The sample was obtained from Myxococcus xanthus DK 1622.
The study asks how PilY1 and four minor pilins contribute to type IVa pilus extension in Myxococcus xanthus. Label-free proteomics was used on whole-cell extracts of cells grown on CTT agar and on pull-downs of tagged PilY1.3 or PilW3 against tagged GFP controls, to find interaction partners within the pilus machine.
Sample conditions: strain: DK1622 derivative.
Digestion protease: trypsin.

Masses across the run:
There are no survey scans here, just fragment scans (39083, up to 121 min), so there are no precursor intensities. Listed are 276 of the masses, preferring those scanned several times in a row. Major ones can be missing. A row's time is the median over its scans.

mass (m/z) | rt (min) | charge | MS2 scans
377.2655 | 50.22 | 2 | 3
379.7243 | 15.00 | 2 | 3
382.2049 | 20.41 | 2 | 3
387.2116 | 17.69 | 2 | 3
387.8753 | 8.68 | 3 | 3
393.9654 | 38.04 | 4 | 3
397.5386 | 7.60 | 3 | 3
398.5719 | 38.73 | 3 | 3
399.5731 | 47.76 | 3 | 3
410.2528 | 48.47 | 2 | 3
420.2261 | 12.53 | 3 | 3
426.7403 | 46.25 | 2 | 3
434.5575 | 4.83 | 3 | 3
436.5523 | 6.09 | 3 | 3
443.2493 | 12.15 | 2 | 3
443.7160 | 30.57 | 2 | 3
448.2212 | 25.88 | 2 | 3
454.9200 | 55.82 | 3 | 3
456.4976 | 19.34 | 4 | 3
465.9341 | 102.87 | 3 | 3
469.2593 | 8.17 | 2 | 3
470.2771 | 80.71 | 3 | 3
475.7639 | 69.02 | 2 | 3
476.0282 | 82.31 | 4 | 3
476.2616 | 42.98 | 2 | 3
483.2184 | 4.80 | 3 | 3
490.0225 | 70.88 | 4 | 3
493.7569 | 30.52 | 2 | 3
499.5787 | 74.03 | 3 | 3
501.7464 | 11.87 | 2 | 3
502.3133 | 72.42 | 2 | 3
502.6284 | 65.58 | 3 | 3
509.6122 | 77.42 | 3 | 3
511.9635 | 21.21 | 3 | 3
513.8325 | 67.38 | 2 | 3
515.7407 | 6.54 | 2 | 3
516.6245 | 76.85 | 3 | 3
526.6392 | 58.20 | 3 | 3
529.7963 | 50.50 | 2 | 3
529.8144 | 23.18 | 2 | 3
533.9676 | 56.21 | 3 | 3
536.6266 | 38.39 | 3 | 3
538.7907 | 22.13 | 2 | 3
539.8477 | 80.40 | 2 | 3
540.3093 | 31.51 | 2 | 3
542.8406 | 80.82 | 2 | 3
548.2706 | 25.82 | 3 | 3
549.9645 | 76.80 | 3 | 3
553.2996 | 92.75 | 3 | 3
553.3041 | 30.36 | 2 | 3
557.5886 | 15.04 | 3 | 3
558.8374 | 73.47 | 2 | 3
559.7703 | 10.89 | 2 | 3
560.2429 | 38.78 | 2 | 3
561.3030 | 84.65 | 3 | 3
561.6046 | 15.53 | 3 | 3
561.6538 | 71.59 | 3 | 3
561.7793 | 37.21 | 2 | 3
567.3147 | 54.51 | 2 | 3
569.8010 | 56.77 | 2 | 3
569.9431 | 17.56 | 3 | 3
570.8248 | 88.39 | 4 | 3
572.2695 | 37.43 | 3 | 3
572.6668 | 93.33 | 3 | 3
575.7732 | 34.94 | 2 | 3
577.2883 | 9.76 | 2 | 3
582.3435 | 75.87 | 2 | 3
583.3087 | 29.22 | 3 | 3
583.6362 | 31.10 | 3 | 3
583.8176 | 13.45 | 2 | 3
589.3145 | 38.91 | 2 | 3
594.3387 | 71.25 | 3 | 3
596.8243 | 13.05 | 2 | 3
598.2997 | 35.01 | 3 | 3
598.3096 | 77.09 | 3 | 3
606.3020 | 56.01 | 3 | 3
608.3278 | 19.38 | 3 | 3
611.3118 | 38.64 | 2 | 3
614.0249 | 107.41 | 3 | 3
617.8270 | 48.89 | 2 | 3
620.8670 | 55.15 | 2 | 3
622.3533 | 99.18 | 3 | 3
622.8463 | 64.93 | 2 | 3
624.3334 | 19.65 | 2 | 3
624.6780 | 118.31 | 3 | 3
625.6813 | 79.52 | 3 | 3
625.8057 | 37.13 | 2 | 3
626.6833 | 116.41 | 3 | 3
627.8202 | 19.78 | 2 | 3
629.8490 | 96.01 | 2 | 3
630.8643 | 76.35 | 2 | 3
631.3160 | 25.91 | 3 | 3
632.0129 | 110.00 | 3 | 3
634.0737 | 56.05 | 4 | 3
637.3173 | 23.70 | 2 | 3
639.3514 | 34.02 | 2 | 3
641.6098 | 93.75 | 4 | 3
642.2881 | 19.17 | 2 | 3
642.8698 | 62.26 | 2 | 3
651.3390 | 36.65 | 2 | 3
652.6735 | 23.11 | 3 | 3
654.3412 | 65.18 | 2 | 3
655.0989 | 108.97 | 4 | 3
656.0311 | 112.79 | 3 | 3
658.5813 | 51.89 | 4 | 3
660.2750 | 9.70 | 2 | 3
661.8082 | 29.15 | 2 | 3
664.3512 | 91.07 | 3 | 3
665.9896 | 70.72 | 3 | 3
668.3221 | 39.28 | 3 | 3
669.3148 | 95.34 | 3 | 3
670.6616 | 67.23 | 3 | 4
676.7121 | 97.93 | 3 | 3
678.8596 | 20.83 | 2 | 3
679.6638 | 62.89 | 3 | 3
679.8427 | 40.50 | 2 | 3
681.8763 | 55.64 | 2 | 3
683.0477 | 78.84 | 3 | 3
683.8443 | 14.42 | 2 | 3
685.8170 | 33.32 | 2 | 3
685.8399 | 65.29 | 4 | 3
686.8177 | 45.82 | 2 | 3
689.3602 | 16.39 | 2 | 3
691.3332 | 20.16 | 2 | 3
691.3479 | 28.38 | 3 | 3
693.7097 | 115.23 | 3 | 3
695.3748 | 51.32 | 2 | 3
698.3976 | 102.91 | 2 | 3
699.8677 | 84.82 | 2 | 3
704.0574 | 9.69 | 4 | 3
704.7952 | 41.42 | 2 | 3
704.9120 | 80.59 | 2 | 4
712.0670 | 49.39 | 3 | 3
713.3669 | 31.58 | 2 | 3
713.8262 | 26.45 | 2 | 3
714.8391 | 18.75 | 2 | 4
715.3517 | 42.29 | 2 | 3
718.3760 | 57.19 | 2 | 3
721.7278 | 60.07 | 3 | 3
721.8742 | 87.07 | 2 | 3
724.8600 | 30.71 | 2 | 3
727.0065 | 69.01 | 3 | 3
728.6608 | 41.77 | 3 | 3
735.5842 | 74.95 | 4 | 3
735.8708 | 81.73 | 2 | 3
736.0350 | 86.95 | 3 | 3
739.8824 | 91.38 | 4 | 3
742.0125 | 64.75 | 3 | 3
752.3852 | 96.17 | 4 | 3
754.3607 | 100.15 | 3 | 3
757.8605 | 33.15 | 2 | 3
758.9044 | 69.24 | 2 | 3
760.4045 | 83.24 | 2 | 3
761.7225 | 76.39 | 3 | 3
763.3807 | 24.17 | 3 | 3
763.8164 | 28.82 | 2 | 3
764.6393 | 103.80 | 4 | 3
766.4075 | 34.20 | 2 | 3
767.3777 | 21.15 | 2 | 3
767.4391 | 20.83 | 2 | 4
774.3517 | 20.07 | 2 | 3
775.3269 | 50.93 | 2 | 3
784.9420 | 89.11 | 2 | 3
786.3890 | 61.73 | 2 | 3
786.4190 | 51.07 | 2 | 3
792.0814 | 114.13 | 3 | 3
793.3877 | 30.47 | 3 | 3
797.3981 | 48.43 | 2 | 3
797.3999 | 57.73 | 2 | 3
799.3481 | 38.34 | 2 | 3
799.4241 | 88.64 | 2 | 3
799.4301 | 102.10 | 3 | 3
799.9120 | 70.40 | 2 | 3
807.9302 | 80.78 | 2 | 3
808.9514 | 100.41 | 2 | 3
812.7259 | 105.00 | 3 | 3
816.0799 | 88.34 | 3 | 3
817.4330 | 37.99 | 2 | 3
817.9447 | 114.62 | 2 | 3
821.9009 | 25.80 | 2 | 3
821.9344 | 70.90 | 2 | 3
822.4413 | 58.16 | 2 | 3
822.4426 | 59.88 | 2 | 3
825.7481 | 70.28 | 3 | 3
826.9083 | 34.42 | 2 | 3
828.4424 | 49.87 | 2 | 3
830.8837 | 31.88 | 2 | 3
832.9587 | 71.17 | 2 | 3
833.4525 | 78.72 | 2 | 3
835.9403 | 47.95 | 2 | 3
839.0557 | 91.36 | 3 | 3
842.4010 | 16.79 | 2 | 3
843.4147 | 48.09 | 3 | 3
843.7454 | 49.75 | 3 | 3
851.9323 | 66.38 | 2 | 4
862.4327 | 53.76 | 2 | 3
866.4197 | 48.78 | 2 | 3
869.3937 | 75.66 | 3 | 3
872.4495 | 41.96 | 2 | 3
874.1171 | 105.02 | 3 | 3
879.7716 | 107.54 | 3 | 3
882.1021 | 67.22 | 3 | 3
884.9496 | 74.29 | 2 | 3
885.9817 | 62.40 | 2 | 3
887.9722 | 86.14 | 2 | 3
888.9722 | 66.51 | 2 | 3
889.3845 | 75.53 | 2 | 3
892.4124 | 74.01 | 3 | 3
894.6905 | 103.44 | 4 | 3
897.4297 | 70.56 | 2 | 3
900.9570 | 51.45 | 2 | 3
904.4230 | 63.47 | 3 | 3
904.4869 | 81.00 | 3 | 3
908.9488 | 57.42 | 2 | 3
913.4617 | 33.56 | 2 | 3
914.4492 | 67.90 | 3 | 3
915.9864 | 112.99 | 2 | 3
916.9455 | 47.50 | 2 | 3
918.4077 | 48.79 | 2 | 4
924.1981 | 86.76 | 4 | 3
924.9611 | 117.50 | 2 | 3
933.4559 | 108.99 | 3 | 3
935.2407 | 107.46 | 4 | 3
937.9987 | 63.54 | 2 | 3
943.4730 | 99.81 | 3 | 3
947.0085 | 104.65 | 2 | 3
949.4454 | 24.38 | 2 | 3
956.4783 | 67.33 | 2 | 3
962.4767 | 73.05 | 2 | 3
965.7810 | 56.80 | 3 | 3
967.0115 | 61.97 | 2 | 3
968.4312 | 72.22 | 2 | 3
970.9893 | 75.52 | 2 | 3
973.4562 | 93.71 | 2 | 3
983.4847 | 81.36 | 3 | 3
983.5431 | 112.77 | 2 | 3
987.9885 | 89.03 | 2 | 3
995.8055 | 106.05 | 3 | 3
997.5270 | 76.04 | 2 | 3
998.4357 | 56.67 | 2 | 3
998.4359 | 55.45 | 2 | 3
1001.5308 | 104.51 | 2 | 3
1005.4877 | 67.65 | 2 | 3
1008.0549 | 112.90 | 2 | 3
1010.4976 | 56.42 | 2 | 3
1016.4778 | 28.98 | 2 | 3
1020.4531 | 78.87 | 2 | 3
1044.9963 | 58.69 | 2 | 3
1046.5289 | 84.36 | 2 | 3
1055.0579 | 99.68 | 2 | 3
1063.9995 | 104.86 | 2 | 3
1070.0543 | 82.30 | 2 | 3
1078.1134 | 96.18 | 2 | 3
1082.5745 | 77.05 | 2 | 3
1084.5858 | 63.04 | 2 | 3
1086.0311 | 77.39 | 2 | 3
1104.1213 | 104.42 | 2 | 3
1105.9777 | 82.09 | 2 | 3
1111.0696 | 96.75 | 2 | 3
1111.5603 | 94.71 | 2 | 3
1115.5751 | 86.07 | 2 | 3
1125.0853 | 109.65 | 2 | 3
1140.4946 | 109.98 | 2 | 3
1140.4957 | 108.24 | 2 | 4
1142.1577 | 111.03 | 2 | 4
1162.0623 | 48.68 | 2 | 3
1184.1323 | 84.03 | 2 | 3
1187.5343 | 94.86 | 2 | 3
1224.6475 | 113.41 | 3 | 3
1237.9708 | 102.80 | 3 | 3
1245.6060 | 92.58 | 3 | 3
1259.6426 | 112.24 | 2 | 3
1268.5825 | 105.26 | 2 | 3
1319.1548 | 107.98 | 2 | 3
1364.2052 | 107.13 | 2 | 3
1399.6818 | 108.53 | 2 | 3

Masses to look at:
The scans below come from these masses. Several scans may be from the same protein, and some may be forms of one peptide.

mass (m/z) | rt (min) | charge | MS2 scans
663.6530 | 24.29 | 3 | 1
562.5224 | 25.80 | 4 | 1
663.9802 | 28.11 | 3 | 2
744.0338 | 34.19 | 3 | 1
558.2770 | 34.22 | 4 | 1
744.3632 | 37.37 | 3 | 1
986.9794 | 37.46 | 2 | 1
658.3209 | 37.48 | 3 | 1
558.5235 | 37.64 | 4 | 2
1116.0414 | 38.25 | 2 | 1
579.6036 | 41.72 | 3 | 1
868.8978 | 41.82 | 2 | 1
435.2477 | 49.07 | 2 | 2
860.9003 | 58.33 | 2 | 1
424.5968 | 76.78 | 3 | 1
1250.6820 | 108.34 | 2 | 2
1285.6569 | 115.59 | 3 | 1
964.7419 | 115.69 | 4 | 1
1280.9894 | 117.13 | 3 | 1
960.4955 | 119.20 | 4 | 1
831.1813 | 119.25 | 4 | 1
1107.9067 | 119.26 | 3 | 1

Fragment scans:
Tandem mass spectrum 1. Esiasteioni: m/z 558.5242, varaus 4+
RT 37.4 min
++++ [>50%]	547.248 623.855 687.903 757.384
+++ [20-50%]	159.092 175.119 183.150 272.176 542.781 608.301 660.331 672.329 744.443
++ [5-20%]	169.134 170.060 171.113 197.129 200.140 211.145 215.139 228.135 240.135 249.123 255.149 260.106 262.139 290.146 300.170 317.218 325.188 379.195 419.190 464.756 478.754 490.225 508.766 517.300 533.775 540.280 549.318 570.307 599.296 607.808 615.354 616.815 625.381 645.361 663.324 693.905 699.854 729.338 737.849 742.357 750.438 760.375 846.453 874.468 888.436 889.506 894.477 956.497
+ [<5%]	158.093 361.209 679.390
Candidate: EKLN[+0.9840]HHPVQMQMPIGAEDR
Match probability: 95%
Alternatives: none in contention
From: Elongation factor G 1 (fusA1, Q1D9P5)
Annotated peaks: 547.248 (y5); 757.384 (y7); 175.119 (y1); 672.329 (b11++); 542.781 (b9++); 660.331 (y6); 183.150 (int(PI-CO)); 608.301 (b10++); 379.195 (y7++); 200.140 (int(VQ-CO)); 533.775 (b9-H2O++); 290.146 (y2); 663.324 (b11-H2O++); 737.849 (b12++); 599.296 (b10-H2O++); 760.375 (b6); 325.188 (int(PVQ)); 169.134 (int(PV-CO)); 240.135 (b2-H2O); 228.135 (int(VQ)); 197.129 (int(PV)); 171.113 (int(IG)); 729.338 (b12-NH3++); 742.357 (b6-H2O); 260.106 (int(QM)); 211.145 (int(PI)); 478.754 (b8++); 419.190 (y3); 956.497 (b8); 490.225 (y4); 158.093 (y1-NH3)

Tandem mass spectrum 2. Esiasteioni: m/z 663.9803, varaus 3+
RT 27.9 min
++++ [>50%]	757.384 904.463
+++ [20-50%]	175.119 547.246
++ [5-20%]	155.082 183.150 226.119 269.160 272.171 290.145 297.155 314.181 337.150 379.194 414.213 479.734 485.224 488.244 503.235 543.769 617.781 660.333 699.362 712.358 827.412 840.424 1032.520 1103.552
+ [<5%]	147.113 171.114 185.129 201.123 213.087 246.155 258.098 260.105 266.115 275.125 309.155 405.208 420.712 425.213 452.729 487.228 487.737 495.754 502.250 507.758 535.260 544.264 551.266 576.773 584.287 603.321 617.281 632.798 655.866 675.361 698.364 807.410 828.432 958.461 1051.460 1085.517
Compared with scan 1, this peptide measures about 241.15 Da lighter. The peaks in common include that scan's y1, y2, y5, y6, y7 and y7++. Shifted by that mass, divided by the ion's charge: scan 1's b12++ to 617.281 (b10++ here).
Candidate: LN[+0.9840]HHPVQMQM[+15.9949]PIGAEDR
Match probability: 90%
Alternatives: none in contention
From: Elongation factor G 1 (fusA1, Q1D9P5)
Annotated peaks: 757.384 (y7); 547.246 (y5); 175.119 (y1); 290.145 (y2); 840.424 (y8-CH4SO); 503.235 (b4); 543.769 (b9++); 414.213 (b7++); 660.333 (y6); 479.734 (b8++); 379.194 (y7++); 827.412 (b7); 485.224 (b4-H2O); 699.362 (b6); 275.125 (int(HH)); 958.461 (b8); 201.123 (a2); 405.208 (b7-H2O++); 617.281 (b10++); 584.287 (int(PVQMQ)); 171.114 (int(IG)); 260.105 (int(QM))

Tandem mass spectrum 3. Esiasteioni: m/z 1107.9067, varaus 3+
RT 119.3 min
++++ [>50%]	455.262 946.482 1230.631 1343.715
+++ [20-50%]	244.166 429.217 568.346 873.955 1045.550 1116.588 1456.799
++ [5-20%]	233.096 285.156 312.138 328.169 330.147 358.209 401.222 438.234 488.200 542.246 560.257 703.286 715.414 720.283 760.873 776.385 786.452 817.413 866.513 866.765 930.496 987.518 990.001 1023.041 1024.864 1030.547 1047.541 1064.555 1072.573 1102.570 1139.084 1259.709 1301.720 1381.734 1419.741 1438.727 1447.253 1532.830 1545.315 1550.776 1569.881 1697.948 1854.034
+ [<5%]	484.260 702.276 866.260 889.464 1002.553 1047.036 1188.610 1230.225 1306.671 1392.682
Candidate: MTPVMC[+57.0215]GSAYKNKGVQLLLNAVC[+57.0215]AFLPNPK
Match probability: 99%
Alternatives: none in contention
From: Elongation factor G 1 (fusA1, Q1D9P5)
Annotated peaks: 455.262 (y4); 1230.631 (y11); 946.482 (y8); 1343.715 (y12); 244.166 (y2); 1045.550 (y9); 1116.588 (y10); 1456.799 (y13); 568.346 (y5); 429.217 (b4); 1030.547 (y28+++); 328.169 (int(PVM)); 1381.734 (y25++); 312.138 (b3-H2O); 1447.253 (y26++); 233.096 (b2); 786.452 (y7); 715.414 (y6); 1569.881 (y14); 1545.315 (y28++); 438.234 (y4-NH3); 1301.720 (y24++); 401.222 (a4); 560.257 (b5); 1697.948 (y15); 488.200 (int(PVMC[+57.0215])); 1854.034 (y17); 1438.727 (y26-NH3++); 330.147 (b3); 542.246 (b5-H2O); 1139.084 (b21++); 358.209 (y3); 720.283 (b6); 990.001 (b18++); 285.156 (int(GVQ)); 1188.610 (b22++); 702.276 (b6-H2O)

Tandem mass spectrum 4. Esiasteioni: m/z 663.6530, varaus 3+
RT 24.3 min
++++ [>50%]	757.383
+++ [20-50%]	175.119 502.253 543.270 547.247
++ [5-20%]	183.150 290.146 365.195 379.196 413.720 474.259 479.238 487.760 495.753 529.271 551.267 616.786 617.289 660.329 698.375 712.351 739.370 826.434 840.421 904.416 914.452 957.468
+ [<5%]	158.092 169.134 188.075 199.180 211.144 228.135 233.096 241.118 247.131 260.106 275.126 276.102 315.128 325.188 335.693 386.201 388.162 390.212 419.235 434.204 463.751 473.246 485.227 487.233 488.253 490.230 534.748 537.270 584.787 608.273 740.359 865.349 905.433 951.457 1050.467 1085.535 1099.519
Compared with scan 2, this peptide measures about 0.98 Da lighter. Recurring here: that scan's y1, y2, y5, y6, y7 and y7++. Moved by the same mass, divided by the ion's charge: that scan's b4 to 502.253, b6 to 698.375, b7 to 826.434, b7++ to 413.720, b8 to 957.468.
Candidate: LNHHPVQMQM[+15.9949]PIGAEDR
Match probability: 99%
Alternatives: none in contention
From: Elongation factor G 1 (fusA1, Q1D9P5)
Annotated peaks: 757.383 (y7); 547.247 (y5); 175.119 (y1); 502.253 (b4); 543.270 (b9++); 413.720 (b7++); 183.150 (int(PI-CO)); 660.329 (y6); 290.146 (y2); 474.259 (a4); 698.375 (b6); 479.238 (b8++); 365.195 (b3); 379.196 (y7++); 957.468 (b8); 840.421 (y8-CH4SO); 826.434 (b7); 617.289 (b10++ 13C); 904.416 (y8); 616.786 (b10++); 739.370 (y7-H2O); 485.227 (b4-NH3); 275.126 (int(HH)); 740.359 (y7-NH3); 260.106 (int(QM)); 1085.535 (b9); 608.273 (b10-NH3++); 325.188 (int(PVQ)); 1099.519 (y10-CH4SO); 158.092 (y1-NH3); 228.135 (b2); 276.102 (int(QM[+15.9949])); 487.233 (int(VQMQ)); 211.144 (int(PI)); 247.131 (int(HH-CO)); 490.230 (y4); 534.748 (b9-NH3++)

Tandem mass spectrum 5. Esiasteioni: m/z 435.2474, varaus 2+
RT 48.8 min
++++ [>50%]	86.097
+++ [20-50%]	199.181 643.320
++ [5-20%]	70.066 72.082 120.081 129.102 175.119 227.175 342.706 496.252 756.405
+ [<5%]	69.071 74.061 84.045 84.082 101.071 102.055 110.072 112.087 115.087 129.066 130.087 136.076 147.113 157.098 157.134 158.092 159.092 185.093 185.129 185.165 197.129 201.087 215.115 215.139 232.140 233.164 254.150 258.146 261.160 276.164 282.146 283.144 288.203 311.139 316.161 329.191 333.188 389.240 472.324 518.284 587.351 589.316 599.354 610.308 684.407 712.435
Candidate: ILFYTGR
Match probability: 99%
Alternatives: none in contention
From: Elongation factor G 1 (fusA1, Q1D9P5)
Annotated peaks: 86.097 (Imm-L/I); 643.320 (y5); 199.181 (a2); 120.081 (Imm-F); 496.252 (y4); 175.119 (y1); 227.175 (b2); 756.405 (y6); 136.076 (Imm-Y); 333.188 (y3); 233.164 (int(LF-CO)); 74.061 (Imm-T); 283.144 (int(FY-CO)); 316.161 (y3-NH3); 158.092 (y1-NH3); 112.087 (Imm-R-NH3); 232.140 (y2); 261.160 (int(LF)); 311.139 (int(FY)); 215.115 (y2-NH3)

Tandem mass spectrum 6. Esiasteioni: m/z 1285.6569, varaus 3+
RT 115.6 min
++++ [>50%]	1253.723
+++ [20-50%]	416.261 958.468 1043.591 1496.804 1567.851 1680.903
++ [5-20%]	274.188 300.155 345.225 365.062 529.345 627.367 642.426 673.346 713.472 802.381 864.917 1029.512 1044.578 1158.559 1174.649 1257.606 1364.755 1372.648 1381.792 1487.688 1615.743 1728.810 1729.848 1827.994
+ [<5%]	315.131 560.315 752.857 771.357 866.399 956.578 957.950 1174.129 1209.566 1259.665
Candidate: RQQM[+15.9949]IEGVAEVDDQLGELFLADQPISNEALIAAVR
Match probability: 99%
Alternatives: none in contention
From: Elongation factor G 1 (fusA1, Q1D9P5)
Annotated peaks: 1253.723 (y12); 416.261 (y4); 1496.804 (y14); 1567.851 (y15); 958.468 (b8); 1043.591 (y10); 1680.903 (y16); 1381.792 (y13); 345.225 (y3); 1158.559 (b10); 529.345 (y5); 802.381 (b6); 1029.512 (b9); 1257.606 (b11); 1827.994 (y17); 1364.755 (y13-NH3); 713.472 (y7); 673.346 (b5); 1372.648 (b12); 274.188 (y2); 1487.688 (b13); 1615.743 (b14); 627.367 (y12++); 864.917 (b15++); 642.426 (y6); 1728.810 (b15); 300.155 (int(IEG)); 957.950 (b17++); 315.131 (int(ADQ))

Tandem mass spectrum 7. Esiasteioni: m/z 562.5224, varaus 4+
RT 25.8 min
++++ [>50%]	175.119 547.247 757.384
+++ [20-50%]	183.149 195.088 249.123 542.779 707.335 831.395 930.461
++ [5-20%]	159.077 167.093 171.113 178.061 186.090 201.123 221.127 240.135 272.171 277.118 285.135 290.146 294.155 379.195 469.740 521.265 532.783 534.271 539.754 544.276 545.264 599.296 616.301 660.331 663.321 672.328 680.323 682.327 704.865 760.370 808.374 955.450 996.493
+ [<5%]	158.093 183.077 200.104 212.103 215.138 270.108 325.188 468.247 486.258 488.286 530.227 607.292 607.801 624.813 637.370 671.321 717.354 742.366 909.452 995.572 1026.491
Against scan 1, the neutral mass is about 15.99 Da heavier. The peaks in common include scan 1's b6, b9++, y1, y2, y5, y6, y7 and y7++. Shifted by that mass, divided by the ion's charge: that scan's b10++ to 616.301, b11++ to 680.323.
Candidate: EKLN[+0.9840]HHPVQM[+15.9949]QMPIGAEDR
Match probability: 75%
Alternatives: EKLN[+0.9840]HHPVQMQM[+15.9949]PIGAEDR, 20%
From: Elongation factor G 1 (fusA1, Q1D9P5)
Annotated peaks (best match): 757.384 (y7); 547.247 (y5); 175.119 (y1); 542.779 (b9++); 660.331 (y6); 240.135 (b2-H2O); 290.146 (y2); 534.271 (b9-NH3++); 171.113 (int(IG)); 760.370 (b6); 616.301 (b10++); 379.195 (y7++); 680.323 (b11++); 742.366 (b6-H2O); 325.188 (int(PVQ)); 486.258 (b4); 607.292 (b10-H2O++); 671.321 (b11-H2O++); 468.247 (b4-H2O); 158.093 (y1-NH3)

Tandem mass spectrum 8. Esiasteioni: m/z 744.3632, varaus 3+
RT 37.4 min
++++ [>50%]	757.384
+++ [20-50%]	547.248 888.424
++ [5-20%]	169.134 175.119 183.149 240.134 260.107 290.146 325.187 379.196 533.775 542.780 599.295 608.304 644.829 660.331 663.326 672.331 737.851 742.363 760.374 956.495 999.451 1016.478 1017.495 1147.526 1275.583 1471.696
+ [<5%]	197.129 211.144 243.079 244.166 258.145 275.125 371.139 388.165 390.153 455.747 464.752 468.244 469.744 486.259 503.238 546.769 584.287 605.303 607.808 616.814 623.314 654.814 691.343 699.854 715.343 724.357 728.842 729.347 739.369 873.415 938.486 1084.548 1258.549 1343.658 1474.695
Same neutral mass as scan 1, at another charge and at about the same time. Shared peaks include that scan's b11++, b12++, y1, y2, y5, y6, y7 and y7++.
Candidate: EKLN[+0.9840]HHPVQMQMPIGAEDR
Match probability: 98%
Alternatives: none in contention
From: Elongation factor G 1 (fusA1, Q1D9P5)
Annotated peaks: 757.384 (y7); 888.424 (y8); 547.248 (y5); 175.119 (y1); 760.374 (b6); 379.196 (y7++); 672.331 (b11++); 663.326 (b11-H2O++); 240.134 (b2-H2O); 542.780 (b9++); 660.331 (y6); 533.775 (b9-H2O++); 742.363 (b6-H2O); 1147.526 (y10); 1016.478 (y9); 290.146 (y2); 183.149 (int(PI-CO)); 608.304 (b10++); 260.107 (int(QM)); 325.187 (int(PVQ)); 1471.696 (y13); 1275.583 (y11); 599.295 (b10-H2O++); 956.495 (b8); 737.851 (b12++); 999.451 (y9-NH3); 169.134 (int(PV-CO)); 486.259 (b4); 468.244 (b4-H2O); 275.125 (int(HH)); 197.129 (int(PV)); 623.314 (b5); 873.415 (y15++); 605.303 (b5-H2O); 1084.548 (b9); 211.144 (int(PI)); 258.145 (b2); 584.287 (int(PVQMQ)); 1474.695 (b12); 938.486 (b8-H2O); 739.369 (y7-H2O); 503.238 (int(LN[+0.9840]HH)); 1258.549 (y11-NH3); 1343.658 (b11); 388.165 (int(QMQ)); 729.347 (b12-H2O++ 13C); 469.744 (b8-H2O++); 390.153 (int(N[+0.9840]HH)); 728.842 (b12-H2O++)

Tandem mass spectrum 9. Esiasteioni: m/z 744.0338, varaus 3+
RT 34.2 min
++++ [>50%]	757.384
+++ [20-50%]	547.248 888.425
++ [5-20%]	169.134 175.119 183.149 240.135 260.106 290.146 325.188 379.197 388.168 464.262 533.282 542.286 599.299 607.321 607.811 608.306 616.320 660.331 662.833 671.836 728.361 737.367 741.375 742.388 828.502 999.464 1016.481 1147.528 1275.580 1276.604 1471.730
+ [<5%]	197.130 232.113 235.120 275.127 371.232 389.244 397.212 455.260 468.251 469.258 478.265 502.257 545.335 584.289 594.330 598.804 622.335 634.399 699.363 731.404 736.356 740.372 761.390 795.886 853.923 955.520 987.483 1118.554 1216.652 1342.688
Against scan 1, the neutral mass is about 0.99 Da lighter. Shared peaks include that scan's y1, y2, y5, y6, y7 and y7++. Moved by the same mass, divided by the ion's charge: scan 1's b8 to 955.520, b8++ to 478.265, b9++ to 542.286, b10++ to 607.811, b11++ to 671.836.
Candidate: EKLNHHPVQMQMPIGAEDR
Match probability: 99%
Alternatives: none in contention
From: Elongation factor G 1 (fusA1, Q1D9P5)
Annotated peaks: 757.384 (y7); 888.425 (y8); 547.248 (y5); 175.119 (y1); 671.836 (b11++); 379.197 (y7++); 240.135 (b2-H2O); 660.331 (y6); 607.811 (b10++); 1016.481 (y9); 325.188 (int(PVQ)); 1147.528 (y10); 542.286 (b9++); 290.146 (y2); 662.833 (b11-H2O++); 741.375 (b6-H2O); 533.282 (b9-H2O++); 1275.580 (y11); 260.106 (int(QM)); 999.464 (y9-NH3); 599.299 (b10-NH3++); 728.361 (b12-H2O++); 169.134 (int(PV-CO)); 1471.730 (y13); 388.168 (int(QMQ)); 737.367 (b12++); 955.520 (b8); 469.258 (b8-H2O++); 1342.688 (b11); 622.335 (b5); 468.251 (b4-NH3); 740.372 (y7-NH3); 371.232 (b3); 478.265 (b8++); 275.127 (int(HH)); 598.804 (b10-H2O++); 736.356 (y13++); 235.120 (int(HP)); 197.130 (int(PV)); 795.886 (y14-H2O++); 502.257 (int(LNHH)); 232.113 (int(QM-CO)); 584.289 (int(PVQMQ))

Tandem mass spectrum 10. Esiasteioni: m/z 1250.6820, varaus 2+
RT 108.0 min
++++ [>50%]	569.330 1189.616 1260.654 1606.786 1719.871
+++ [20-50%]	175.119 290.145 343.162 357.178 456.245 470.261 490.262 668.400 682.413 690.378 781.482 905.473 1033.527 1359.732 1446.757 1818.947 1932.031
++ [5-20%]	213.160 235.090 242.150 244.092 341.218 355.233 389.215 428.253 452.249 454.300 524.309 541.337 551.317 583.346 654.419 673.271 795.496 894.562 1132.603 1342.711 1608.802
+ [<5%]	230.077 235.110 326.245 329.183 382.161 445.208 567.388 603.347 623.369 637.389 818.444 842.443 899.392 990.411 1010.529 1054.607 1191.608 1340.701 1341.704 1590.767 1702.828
Candidate: VLDGAILVLC[+57.0215]SVAGVQSQSITVDR
Match probability: 99%
Alternatives: none in contention
From: Elongation factor G 1 (fusA1, Q1D9P5)
Annotated peaks: 1189.616 (y11); 1719.871 (y16); 1606.786 (y15); 1260.654 (y12); 569.330 (b6); 682.413 (b7); 1033.527 (y9); 781.482 (b8); 1446.757 (y14); 1818.947 (y17); 490.262 (y4); 456.245 (b5); 1932.031 (y18); 175.119 (y1); 357.178 (int(LDGA)); 290.145 (y2); 905.473 (y8); 1359.732 (y13); 690.378 (y6); 1132.603 (y10); 894.562 (b9); 244.092 (int(DGA)); 355.233 (int(GAIL)); 654.419 (a7); 389.215 (y3); 242.150 (int(GAI)); 551.317 (b6-H2O); 541.337 (a6); 428.253 (a5); 213.160 (b2); 1341.704 (y13-H2O); 818.444 (y7); 326.245 (int(ILV)); 603.347 (y5); 1054.607 (b10); 329.183 (int(QSI))

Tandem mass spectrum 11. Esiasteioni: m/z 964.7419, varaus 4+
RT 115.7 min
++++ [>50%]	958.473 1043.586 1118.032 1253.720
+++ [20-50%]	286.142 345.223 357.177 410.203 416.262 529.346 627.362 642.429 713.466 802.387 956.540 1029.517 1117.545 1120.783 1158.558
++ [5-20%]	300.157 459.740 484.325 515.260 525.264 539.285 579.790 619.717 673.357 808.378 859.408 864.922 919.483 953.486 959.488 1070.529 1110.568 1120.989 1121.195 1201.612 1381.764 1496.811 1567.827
Candidate: RQQM[+15.9949]IEGVAEVDDQLGELFLADEPISNEALIAAVR
Match probability: 90%
Alternatives: none in contention
From: Elongation factor G 1 (fusA1, Q1D9P5) (or a close relative)
Annotated peaks: 1253.720 (y12); 958.473 (b8); 1043.586 (y10); 1158.558 (b10); 416.262 (y4); 1029.517 (b9); 529.346 (y5); 956.540 (y9); 713.466 (y7); 802.387 (b6); 357.177 (int(DQL)); 627.362 (y12++); 345.223 (y3); 642.429 (y6); 286.142 (int(EGV)); 300.157 (int(IEG)); 859.408 (b7); 515.260 (b9++); 808.378 (b14++); 579.790 (b10++); 864.922 (b15++)

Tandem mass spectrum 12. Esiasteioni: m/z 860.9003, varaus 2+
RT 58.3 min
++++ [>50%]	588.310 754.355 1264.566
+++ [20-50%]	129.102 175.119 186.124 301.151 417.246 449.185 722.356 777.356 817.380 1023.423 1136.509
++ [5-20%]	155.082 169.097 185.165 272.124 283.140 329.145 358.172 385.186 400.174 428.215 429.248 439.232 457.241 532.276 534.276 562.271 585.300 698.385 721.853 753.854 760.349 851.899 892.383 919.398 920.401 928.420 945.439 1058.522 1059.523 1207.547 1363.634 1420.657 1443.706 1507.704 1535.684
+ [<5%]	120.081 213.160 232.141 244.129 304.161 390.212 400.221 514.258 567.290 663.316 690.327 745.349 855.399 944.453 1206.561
Candidate: GKDGVGAIMDNMDLER
Match probability: 99%
Alternatives: none in contention
From: Elongation factor G 1 (fusA1, Q1D9P5)
Annotated peaks: 1264.566 (y11); 1023.423 (y8); 1136.509 (y9); 777.356 (y6); 186.124 (b2); 417.246 (y3); 301.151 (b3); 175.119 (y1); 1420.657 (y13); 892.383 (y7); 1207.547 (y10); 1535.684 (y14); 457.241 (b5); 429.248 (a5); 358.172 (b4); 272.124 (int(DGV)); 1363.634 (y12); 283.140 (b3-H2O); 585.300 (b7); 851.899 (parent-H2O++); 698.385 (b8); 329.145 (int(DGVG)); 169.097 (b2-NH3); 439.232 (b5-H2O); 532.276 (y4); 514.258 (b6); 567.290 (b7-H2O); 244.129 (int(KD)); 304.161 (y2); 944.453 (b10); 400.221 (y3-NH3); 663.316 (y5)
Likely also present: VIPGFM[+15.9949]IQGGDPTGTGR (2+), giving 213.160 (b2); 232.141 (y2); 390.212 (y4); 588.310 (y6); 817.380 (y9); 945.439 (y10); 1058.522 (y11)

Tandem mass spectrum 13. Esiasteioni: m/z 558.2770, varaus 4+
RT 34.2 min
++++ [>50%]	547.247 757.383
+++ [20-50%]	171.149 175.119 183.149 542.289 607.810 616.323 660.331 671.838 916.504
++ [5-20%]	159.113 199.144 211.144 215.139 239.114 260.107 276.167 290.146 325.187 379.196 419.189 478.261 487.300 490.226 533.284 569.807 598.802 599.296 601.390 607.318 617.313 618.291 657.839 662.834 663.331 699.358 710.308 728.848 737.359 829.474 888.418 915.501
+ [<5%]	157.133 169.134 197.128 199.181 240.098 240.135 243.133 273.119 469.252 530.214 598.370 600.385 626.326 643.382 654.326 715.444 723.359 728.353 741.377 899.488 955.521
The same neutral mass as scan 9, in a different charge state and at about the same time. Shared peaks include that scan's b12++, y1, y2, y5, y6, y7, y7++ and y8.
Candidate: EKLNHHPVQMQMPIGAEDR
Match probability: 99%
Alternatives: none in contention
From: Elongation factor G 1 (fusA1, Q1D9P5)
Annotated peaks: 547.247 (y5); 757.383 (y7); 671.838 (b11++); 175.119 (y1); 542.289 (b9++); 660.331 (y6); 183.149 (int(PI-CO)); 607.810 (b10++); 737.359 (b12++); 379.196 (y7++); 663.331 (b11-NH3++); 533.284 (b9-H2O++); 662.834 (b11-H2O++); 290.146 (y2); 598.802 (b10-H2O++); 478.261 (b8++); 728.848 (b12-NH3++); 325.187 (int(PVQ)); 599.296 (b10-NH3++); 888.418 (y8); 419.189 (y3); 490.226 (y4); 260.107 (int(QM)); 211.144 (int(PI)); 741.377 (b6-H2O); 469.252 (b8-H2O++); 273.119 (y2-NH3); 240.135 (b2-H2O); 169.134 (int(PV-CO)); 728.353 (b12-H2O++); 197.128 (int(PV))

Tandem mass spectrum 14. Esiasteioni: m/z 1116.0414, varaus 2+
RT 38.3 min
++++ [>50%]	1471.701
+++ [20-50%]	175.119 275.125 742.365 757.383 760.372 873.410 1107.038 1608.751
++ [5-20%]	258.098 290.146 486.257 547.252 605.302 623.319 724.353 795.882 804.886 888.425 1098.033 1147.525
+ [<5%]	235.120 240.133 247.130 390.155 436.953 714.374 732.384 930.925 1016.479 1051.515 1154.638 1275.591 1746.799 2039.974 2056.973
Same neutral mass as scan 8, in a different charge state. Recurring here: scan 8's y5, y7, y8, y9, y10, y11, y13 and y15++.
Candidate: EKLN[+0.9840]HHPVQMQMPIGAEDR
Match probability: 98%
Alternatives: none in contention
From: Elongation factor G 1 (fusA1, Q1D9P5)
Annotated peaks: 1471.701 (y13); 760.372 (b6); 1107.038 (parent-H2O++); 275.125 (int(HH)); 873.410 (y15++); 742.365 (b6-H2O); 175.119 (y1); 1608.751 (y14); 757.383 (y7); 623.319 (b5); 795.882 (y14-H2O++); 290.146 (y2); 605.302 (b5-H2O); 888.425 (y8); 486.257 (b4); 547.252 (y5); 804.886 (y14++); 1147.525 (y10); 1016.479 (y9); 1275.591 (y11); 930.925 (y16++); 2056.973 (b18); 1051.515 (y18++); 240.133 (b2-H2O); 732.384 (a6); 235.120 (int(HP)); 247.130 (int(HH-CO))

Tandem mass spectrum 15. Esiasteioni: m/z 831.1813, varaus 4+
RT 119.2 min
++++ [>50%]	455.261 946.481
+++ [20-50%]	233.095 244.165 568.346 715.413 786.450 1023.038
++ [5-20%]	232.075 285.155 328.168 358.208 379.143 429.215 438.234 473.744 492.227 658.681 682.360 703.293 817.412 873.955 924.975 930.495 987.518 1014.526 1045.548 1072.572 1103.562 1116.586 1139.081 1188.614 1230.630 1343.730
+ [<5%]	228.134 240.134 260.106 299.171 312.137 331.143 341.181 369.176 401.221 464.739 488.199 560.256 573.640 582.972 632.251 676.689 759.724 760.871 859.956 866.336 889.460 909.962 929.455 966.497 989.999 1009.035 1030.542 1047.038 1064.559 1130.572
The same neutral mass as scan 3, in a different charge state and at about the same time. The peaks in common include scan 3's y5, y6, y7, y8, y9, y10, y11 and y28+++.
Candidate: MTPVMC[+57.0215]GSAYKNKGVQLLLNAVC[+57.0215]AFLPNPK
Match probability: 90%
Alternatives: none in contention
From: Elongation factor G 1 (fusA1, Q1D9P5)
Annotated peaks: 946.481 (y8); 455.261 (y4); 715.413 (y6); 786.450 (y7); 244.165 (y2); 233.095 (b2); 568.346 (y5); 1045.548 (y9); 379.143 (int(C[+57.0215]AF)); 1139.081 (b21++); 473.744 (y8++); 1230.630 (y11); 438.234 (y4-NH3); 232.075 (int(C[+57.0215]A)); 328.168 (int(PVM)); 1116.586 (y10); 429.215 (b4); 1103.562 (b20++); 358.208 (y3); 492.227 (int(C[+57.0215]AFL)); 285.155 (int(GVQ)); 1188.614 (b22++); 228.134 (y4++); 312.137 (b3-H2O); 299.171 (int(LNA)); 488.199 (int(PVMC[+57.0215])); 401.221 (a4); 929.455 (y8-NH3); 1130.572 (b21-NH3++); 989.999 (b18++); 560.256 (b5); 260.106 (int(VC[+57.0215])); 1030.542 (y28+++); 341.181 (y3-NH3); 331.143 (int(AVC[+57.0215])); 632.251 (int(PVMC[+57.0215]GS)); 759.724 (b21+++)

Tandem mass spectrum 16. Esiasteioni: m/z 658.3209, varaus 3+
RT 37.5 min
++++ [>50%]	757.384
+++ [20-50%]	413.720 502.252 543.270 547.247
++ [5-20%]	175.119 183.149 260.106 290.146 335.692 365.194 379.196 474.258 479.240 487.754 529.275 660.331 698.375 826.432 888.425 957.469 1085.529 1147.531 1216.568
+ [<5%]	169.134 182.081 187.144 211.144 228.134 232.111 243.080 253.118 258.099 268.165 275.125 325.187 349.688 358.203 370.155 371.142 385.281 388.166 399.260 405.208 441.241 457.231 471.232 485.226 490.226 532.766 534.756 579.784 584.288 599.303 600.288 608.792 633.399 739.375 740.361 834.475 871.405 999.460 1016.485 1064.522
Against scan 4, this peptide measures about 16.00 Da lighter. The peaks in common include that scan's b9++, y1, y2, y4, y5, y6, y7 and y7++. Moved by the same mass, divided by the ion's charge: that scan's b10++ to 608.792, y8 to 888.425.
Candidate: LNHHPVQMQMPIGAEDR
Match probability: 99%
Alternatives: none in contention
From: Elongation factor G 1 (fusA1, Q1D9P5)
Annotated peaks: 757.384 (y7); 547.247 (y5); 543.270 (b9++); 413.720 (b7++); 502.252 (b4); 888.425 (y8); 175.119 (y1); 379.196 (y7++); 183.149 (int(PI-CO)); 660.331 (y6); 479.240 (b8++); 1085.529 (b9); 826.432 (b7); 957.469 (b8); 290.146 (y2); 474.258 (a4); 260.106 (int(QM)); 698.375 (b6); 365.194 (b3); 1216.568 (b10); 1147.531 (y10); 534.756 (b9-NH3++); 1016.485 (y9); 740.361 (y7-NH3); 211.144 (int(PI)); 325.187 (int(PVQ)); 608.792 (b10++); 584.288 (int(PVQMQ)); 275.125 (int(HH)); 999.460 (y9-NH3); 349.688 (b6++); 490.226 (y4); 388.166 (int(QMQ)); 232.111 (int(QM-CO)); 268.165 (int(PIG)); 599.303 (b5); 228.134 (b2); 405.208 (b7-NH3++); 739.375 (y7-H2O); 485.226 (b4-NH3); 871.405 (y8-NH3)

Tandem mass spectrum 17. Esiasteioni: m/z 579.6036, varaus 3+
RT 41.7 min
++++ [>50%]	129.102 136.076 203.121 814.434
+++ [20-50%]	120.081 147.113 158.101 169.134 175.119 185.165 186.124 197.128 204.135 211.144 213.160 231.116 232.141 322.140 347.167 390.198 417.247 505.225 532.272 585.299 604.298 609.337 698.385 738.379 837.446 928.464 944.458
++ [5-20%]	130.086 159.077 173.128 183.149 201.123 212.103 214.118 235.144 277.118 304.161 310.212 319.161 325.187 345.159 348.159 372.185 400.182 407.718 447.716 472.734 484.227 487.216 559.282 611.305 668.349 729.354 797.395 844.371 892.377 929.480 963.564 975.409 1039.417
Against scan 12, the neutral mass is about 16.00 Da heavier. Shared peaks include scan 12's b2, b7, b8, y1, y2, y3, y4 and y7. Shifted by that mass: that scan's y8 to 1039.417.
Candidate: GKDGVGAIM[+15.9949]DNMDLER
Match probability: 60%
Alternatives: GKDGVGAIMDNM[+15.9949]DLER, 30%
From: Elongation factor G 1 (fusA1, Q1D9P5)
Annotated peaks (best match): 175.119 (y1); 585.299 (b7); 532.272 (y4); 417.247 (y3); 698.385 (b8); 186.124 (b2); 892.377 (y7); 304.161 (y2); 1039.417 (y8)
Likely also present: TGYVETLYGR (2+), giving 159.077 (b2); 232.141 (y2); 322.140 (b3); 609.337 (y5); 738.379 (y6); 837.446 (y7)

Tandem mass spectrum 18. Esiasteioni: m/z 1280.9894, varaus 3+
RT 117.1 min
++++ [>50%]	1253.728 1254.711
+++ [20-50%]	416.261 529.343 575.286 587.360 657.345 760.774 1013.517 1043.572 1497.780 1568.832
Candidate: RQQMIEGVAEVDDQLGELFLADEPISNEALIAAVR at M+1
Match probability: 60%
Alternatives: none in contention
From: Elongation factor G 1 (fusA1, Q1D9P5) (or a close relative), if the peptide is right
Annotated peaks: 1253.728 (y12); 1568.832 (y15); 416.261 (y4); 1013.517 (b9); 1497.780 (y14); 529.343 (y5); 1043.572 (y10); 657.345 (b5)

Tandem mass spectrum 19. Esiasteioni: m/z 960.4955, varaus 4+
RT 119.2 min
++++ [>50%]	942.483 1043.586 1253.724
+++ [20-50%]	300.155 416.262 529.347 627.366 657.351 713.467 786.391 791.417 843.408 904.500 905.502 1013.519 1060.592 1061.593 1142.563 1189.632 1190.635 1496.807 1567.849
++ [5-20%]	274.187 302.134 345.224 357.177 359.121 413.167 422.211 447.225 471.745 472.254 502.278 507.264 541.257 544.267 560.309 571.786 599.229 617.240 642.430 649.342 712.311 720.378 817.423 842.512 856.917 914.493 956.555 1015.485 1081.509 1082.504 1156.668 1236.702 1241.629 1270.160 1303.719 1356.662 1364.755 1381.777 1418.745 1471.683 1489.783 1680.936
Compared with scan 6, this peptide measures about 16.00 Da lighter. The peaks in common include that scan's y7, y10, y12, y12++, y13, y14, y15 and y16. Shifted by that mass: scan 6's b5 to 657.351, b6 to 786.391, b8 to 942.483, b9 to 1013.519, b10 to 1142.563.
Candidate: RQQMIEGVAEVDDQLGELFLADQPISNEALIAAVR
Match probability: 99%
Alternatives: none in contention
From: Elongation factor G 1 (fusA1, Q1D9P5)
Annotated peaks: 1253.724 (y12); 1043.586 (y10); 942.483 (b8); 1142.563 (b10); 416.262 (y4); 905.502 (y17-H2O++); 843.408 (b7); 1013.519 (b9); 713.467 (y7); 627.366 (y12++); 529.347 (y5); 300.155 (int(IEG)); 657.351 (b5); 786.391 (b6); 1567.849 (y15); 1496.807 (y14); 956.555 (y9); 642.430 (y6); 345.224 (y3); 471.745 (b8++); 1241.629 (b11); 507.264 (b9++); 856.917 (b15++); 842.512 (y8); 1156.668 (y11); 1381.777 (y13); 571.786 (b10++); 1489.783 (y28-H2O++); 914.493 (a8); 447.225 (int(GELF)); 422.211 (b7++); 544.267 (b4); 1471.683 (b13); 274.187 (y2); 359.121 (int(DDQ)); 1680.936 (y16); 1356.662 (b12); 357.177 (int(DQL)); 1236.702 (y12-NH3); 1364.755 (y13-NH3)

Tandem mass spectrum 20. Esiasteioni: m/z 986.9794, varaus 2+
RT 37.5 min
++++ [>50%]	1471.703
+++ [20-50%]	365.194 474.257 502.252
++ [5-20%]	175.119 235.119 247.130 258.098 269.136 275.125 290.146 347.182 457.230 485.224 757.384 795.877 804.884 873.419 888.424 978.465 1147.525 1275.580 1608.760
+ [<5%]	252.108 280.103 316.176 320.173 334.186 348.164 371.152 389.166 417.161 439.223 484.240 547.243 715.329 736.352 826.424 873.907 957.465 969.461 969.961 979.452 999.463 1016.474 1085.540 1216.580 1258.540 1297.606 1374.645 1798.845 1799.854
The same neutral mass as scan 16, in a different charge state and at about the same time. Recurring here: scan 16's b10, y1, y2, y5, y7, y8, y9 and y10.
Candidate: LNHHPVQMQMPIGAEDR
Match probability: 99%
Alternatives: none in contention
From: Elongation factor G 1 (fusA1, Q1D9P5)
Annotated peaks: 1471.703 (y13); 365.194 (b3); 474.257 (a4); 502.252 (b4); 175.119 (y1); 757.384 (y7); 275.125 (int(HH)); 795.877 (y14-H2O++); 804.884 (y14++); 347.182 (b3-H2O); 1608.760 (y14); 485.224 (b4-NH3); 978.465 (parent-NH3++); 1275.580 (y11); 873.419 (y15++); 1147.525 (y10); 247.130 (int(HH-CO)); 888.424 (y8); 290.146 (y2); 235.119 (int(HP)); 1374.645 (y12); 547.243 (y5); 1016.474 (y9); 826.424 (b7); 1258.540 (y11-NH3); 1085.540 (b9); 348.164 (b3-NH3); 252.108 (int(NH)); 957.465 (b8); 1216.580 (b10); 1799.854 (b16 13C); 736.352 (y13++); 484.240 (b4-H2O); 999.463 (y9-NH3); 715.329 (int(PVQMQM)); 334.186 (int(HPV)); 1798.845 (b16); 389.166 (int(NHH))

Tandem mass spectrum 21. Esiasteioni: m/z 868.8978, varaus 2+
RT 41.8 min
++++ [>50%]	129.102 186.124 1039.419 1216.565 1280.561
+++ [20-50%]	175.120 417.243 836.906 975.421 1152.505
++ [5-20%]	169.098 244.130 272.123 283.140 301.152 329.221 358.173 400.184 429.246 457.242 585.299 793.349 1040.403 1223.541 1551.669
Relative to scan 12, the neutral mass is about 15.99 Da heavier. Recurring here: scan 12's b2, b3, b4, b5, b7, y1 and y3. Moved by the same mass: that scan's y6 to 793.349, y8 to 1039.419, y9 to 1152.505, y10 to 1223.541, y11 to 1280.561.
Candidate: GKDGVGAIMDNM[+15.9949]DLER
Match probability: 98%
Alternatives: none in contention
From: Elongation factor G 1 (fusA1, Q1D9P5)
Annotated peaks: 1280.561 (y11); 186.124 (b2); 1216.565 (y11-CH4SO); 1039.419 (y8); 175.120 (y1); 975.421 (y8-CH4SO); 836.906 (parent-CH4SO++); 1152.505 (y9); 417.243 (y3); 301.152 (b3); 429.246 (a5); 1223.541 (y10); 585.299 (b7); 457.242 (b5); 1551.669 (y14); 793.349 (y6); 272.123 (int(DGV)); 169.098 (b2-NH3); 244.130 (int(KD)); 358.173 (b4); 283.140 (b3-H2O)

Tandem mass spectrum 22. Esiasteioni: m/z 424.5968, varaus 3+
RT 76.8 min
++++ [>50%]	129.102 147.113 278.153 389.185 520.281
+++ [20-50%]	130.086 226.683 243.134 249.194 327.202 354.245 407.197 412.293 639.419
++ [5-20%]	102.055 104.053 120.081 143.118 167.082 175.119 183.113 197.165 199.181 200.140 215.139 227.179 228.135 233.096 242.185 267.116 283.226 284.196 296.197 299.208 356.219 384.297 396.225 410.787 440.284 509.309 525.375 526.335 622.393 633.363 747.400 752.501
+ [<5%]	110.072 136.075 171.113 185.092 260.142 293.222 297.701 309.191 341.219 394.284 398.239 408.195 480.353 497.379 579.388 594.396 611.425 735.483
Candidate: LKGLINLIEMK
Match probability: 99%
Alternatives: none in contention
From: Elongation factor G 1 (fusA1, Q1D9P5)
Annotated peaks: 129.102 (y1-H2O); 389.185 (y3-H2O); 278.153 (y2); 147.113 (y1); 520.281 (y4); 130.086 (y1-NH3); 407.197 (y3); 243.134 (int(IE)); 639.419 (b6); 412.293 (b4); 633.363 (y5); 228.135 (int(IN)); 200.140 (int(IN-CO)); 384.297 (a4); 104.053 (Imm-M); 143.118 (int(GL-CO)); 525.375 (b5); 747.400 (y6); 299.208 (b3); 242.185 (b2); 284.196 (int(GLI)); 356.219 (int(LIE)); 622.393 (b6-NH3); 752.501 (b7); 215.139 (int(IE-CO)); 102.055 (Imm-E); 171.113 (int(GL)); 497.379 (a5); 735.483 (b7-NH3); 398.239 (int(GLIN)); 260.142 (y2-H2O); 341.219 (int(LIN)); 394.284 (b4-H2O); 611.425 (a6)

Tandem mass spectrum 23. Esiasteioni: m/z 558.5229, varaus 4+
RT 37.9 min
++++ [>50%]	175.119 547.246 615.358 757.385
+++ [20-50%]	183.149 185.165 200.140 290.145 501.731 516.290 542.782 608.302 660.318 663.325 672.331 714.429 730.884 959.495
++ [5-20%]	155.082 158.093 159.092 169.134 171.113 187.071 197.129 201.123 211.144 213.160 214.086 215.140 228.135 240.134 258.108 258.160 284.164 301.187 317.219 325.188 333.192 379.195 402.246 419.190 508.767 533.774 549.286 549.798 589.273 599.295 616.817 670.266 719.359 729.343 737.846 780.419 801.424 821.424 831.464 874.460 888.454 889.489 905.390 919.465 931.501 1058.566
Same precursor as scan 1. Recurring here: that scan's b11++, b12++, y1, y2, y3, y5, y7 and y7++.
Candidate: EKLN[+0.9840]HHPVQMQMPIGAEDR
Match probability: 85%
Alternatives: EKLNHHPVQ[+0.9840]MQMPIGAEDR, 5%
From: Elongation factor G 1 (fusA1, Q1D9P5)
Annotated peaks (best match): 547.246 (y5); 757.385 (y7); 175.119 (y1); 672.331 (b11++); 608.302 (b10++); 542.782 (b9++); 663.325 (b11-H2O++); 290.145 (y2); 737.846 (b12++); 379.195 (y7++); 533.774 (b9-H2O++); 240.134 (b2-H2O); 158.093 (y1-NH3); 419.190 (y3); 599.295 (b10-H2O++); 729.343 (b12-NH3++); 258.108 (int(GAE)); 325.188 (int(PVQ))

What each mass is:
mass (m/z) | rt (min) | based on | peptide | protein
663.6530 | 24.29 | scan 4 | LNHHPVQMQM[+15.9949]PIGAEDR | fusA1
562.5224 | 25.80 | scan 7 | EKLN[+0.9840]HHPVQM[+15.9949]QMPIGAEDR (site uncertain) | fusA1
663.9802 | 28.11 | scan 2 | LN[+0.9840]HHPVQMQM[+15.9949]PIGAEDR | fusA1
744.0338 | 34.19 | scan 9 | EKLNHHPVQMQMPIGAEDR | fusA1
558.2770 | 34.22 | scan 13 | EKLNHHPVQMQMPIGAEDR | fusA1
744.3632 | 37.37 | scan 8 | EKLN[+0.9840]HHPVQMQMPIGAEDR | fusA1
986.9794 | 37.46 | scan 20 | LNHHPVQMQMPIGAEDR | fusA1
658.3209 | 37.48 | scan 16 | LNHHPVQMQMPIGAEDR | fusA1
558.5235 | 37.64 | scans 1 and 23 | EKLN[+0.9840]HHPVQMQMPIGAEDR | fusA1
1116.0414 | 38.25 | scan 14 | EKLN[+0.9840]HHPVQMQMPIGAEDR | fusA1
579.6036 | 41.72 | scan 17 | GKDGVGAIM[+15.9949]DNMDLER (site uncertain) | fusA1
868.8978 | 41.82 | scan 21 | GKDGVGAIMDNM[+15.9949]DLER | fusA1
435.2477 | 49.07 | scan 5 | ILFYTGR | fusA1
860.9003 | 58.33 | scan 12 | GKDGVGAIMDNMDLER | fusA1
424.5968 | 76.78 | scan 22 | LKGLINLIEMK | fusA1
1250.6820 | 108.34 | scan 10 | VLDGAILVLC[+57.0215]SVAGVQSQSITVDR | fusA1
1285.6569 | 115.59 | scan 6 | RQQM[+15.9949]IEGVAEVDDQLGELFLADQPISNEALIAAVR | fusA1
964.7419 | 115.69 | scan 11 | RQQM[+15.9949]IEGVAEVDDQLGELFLADEPISNEALIAAVR | fusA1 (or a close relative)
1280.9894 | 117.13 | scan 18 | RQQMIEGVAEVDDQLGELFLADEPISNEALIAAVR at M+1 (uncertain) | fusA1 (or a close relative), if the peptide is right
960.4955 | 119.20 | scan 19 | RQQMIEGVAEVDDQLGELFLADQPISNEALIAAVR | fusA1
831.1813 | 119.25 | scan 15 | MTPVMC[+57.0215]GSAYKNKGVQLLLNAVC[+57.0215]AFLPNPK | fusA1
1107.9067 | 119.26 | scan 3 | MTPVMC[+57.0215]GSAYKNKGVQLLLNAVC[+57.0215]AFLPNPK | fusA1

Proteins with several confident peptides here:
- Scans 1, 2, 3, 4, 5, 6, 7, 8, 9, 10, 11, 12, 13, 14, 15, 16, 17, 19, 20, 21, 22 and 23: 9 peptides of Elongation factor G 1 (fusA1, Q1D9P5). These scans cover residues 30-36, 45-60, 101-124, 156-185, 214-248 and 256-285 of its 704 residues. 1 of the peptides could also come from a close relative. Scan 18 may belong here too.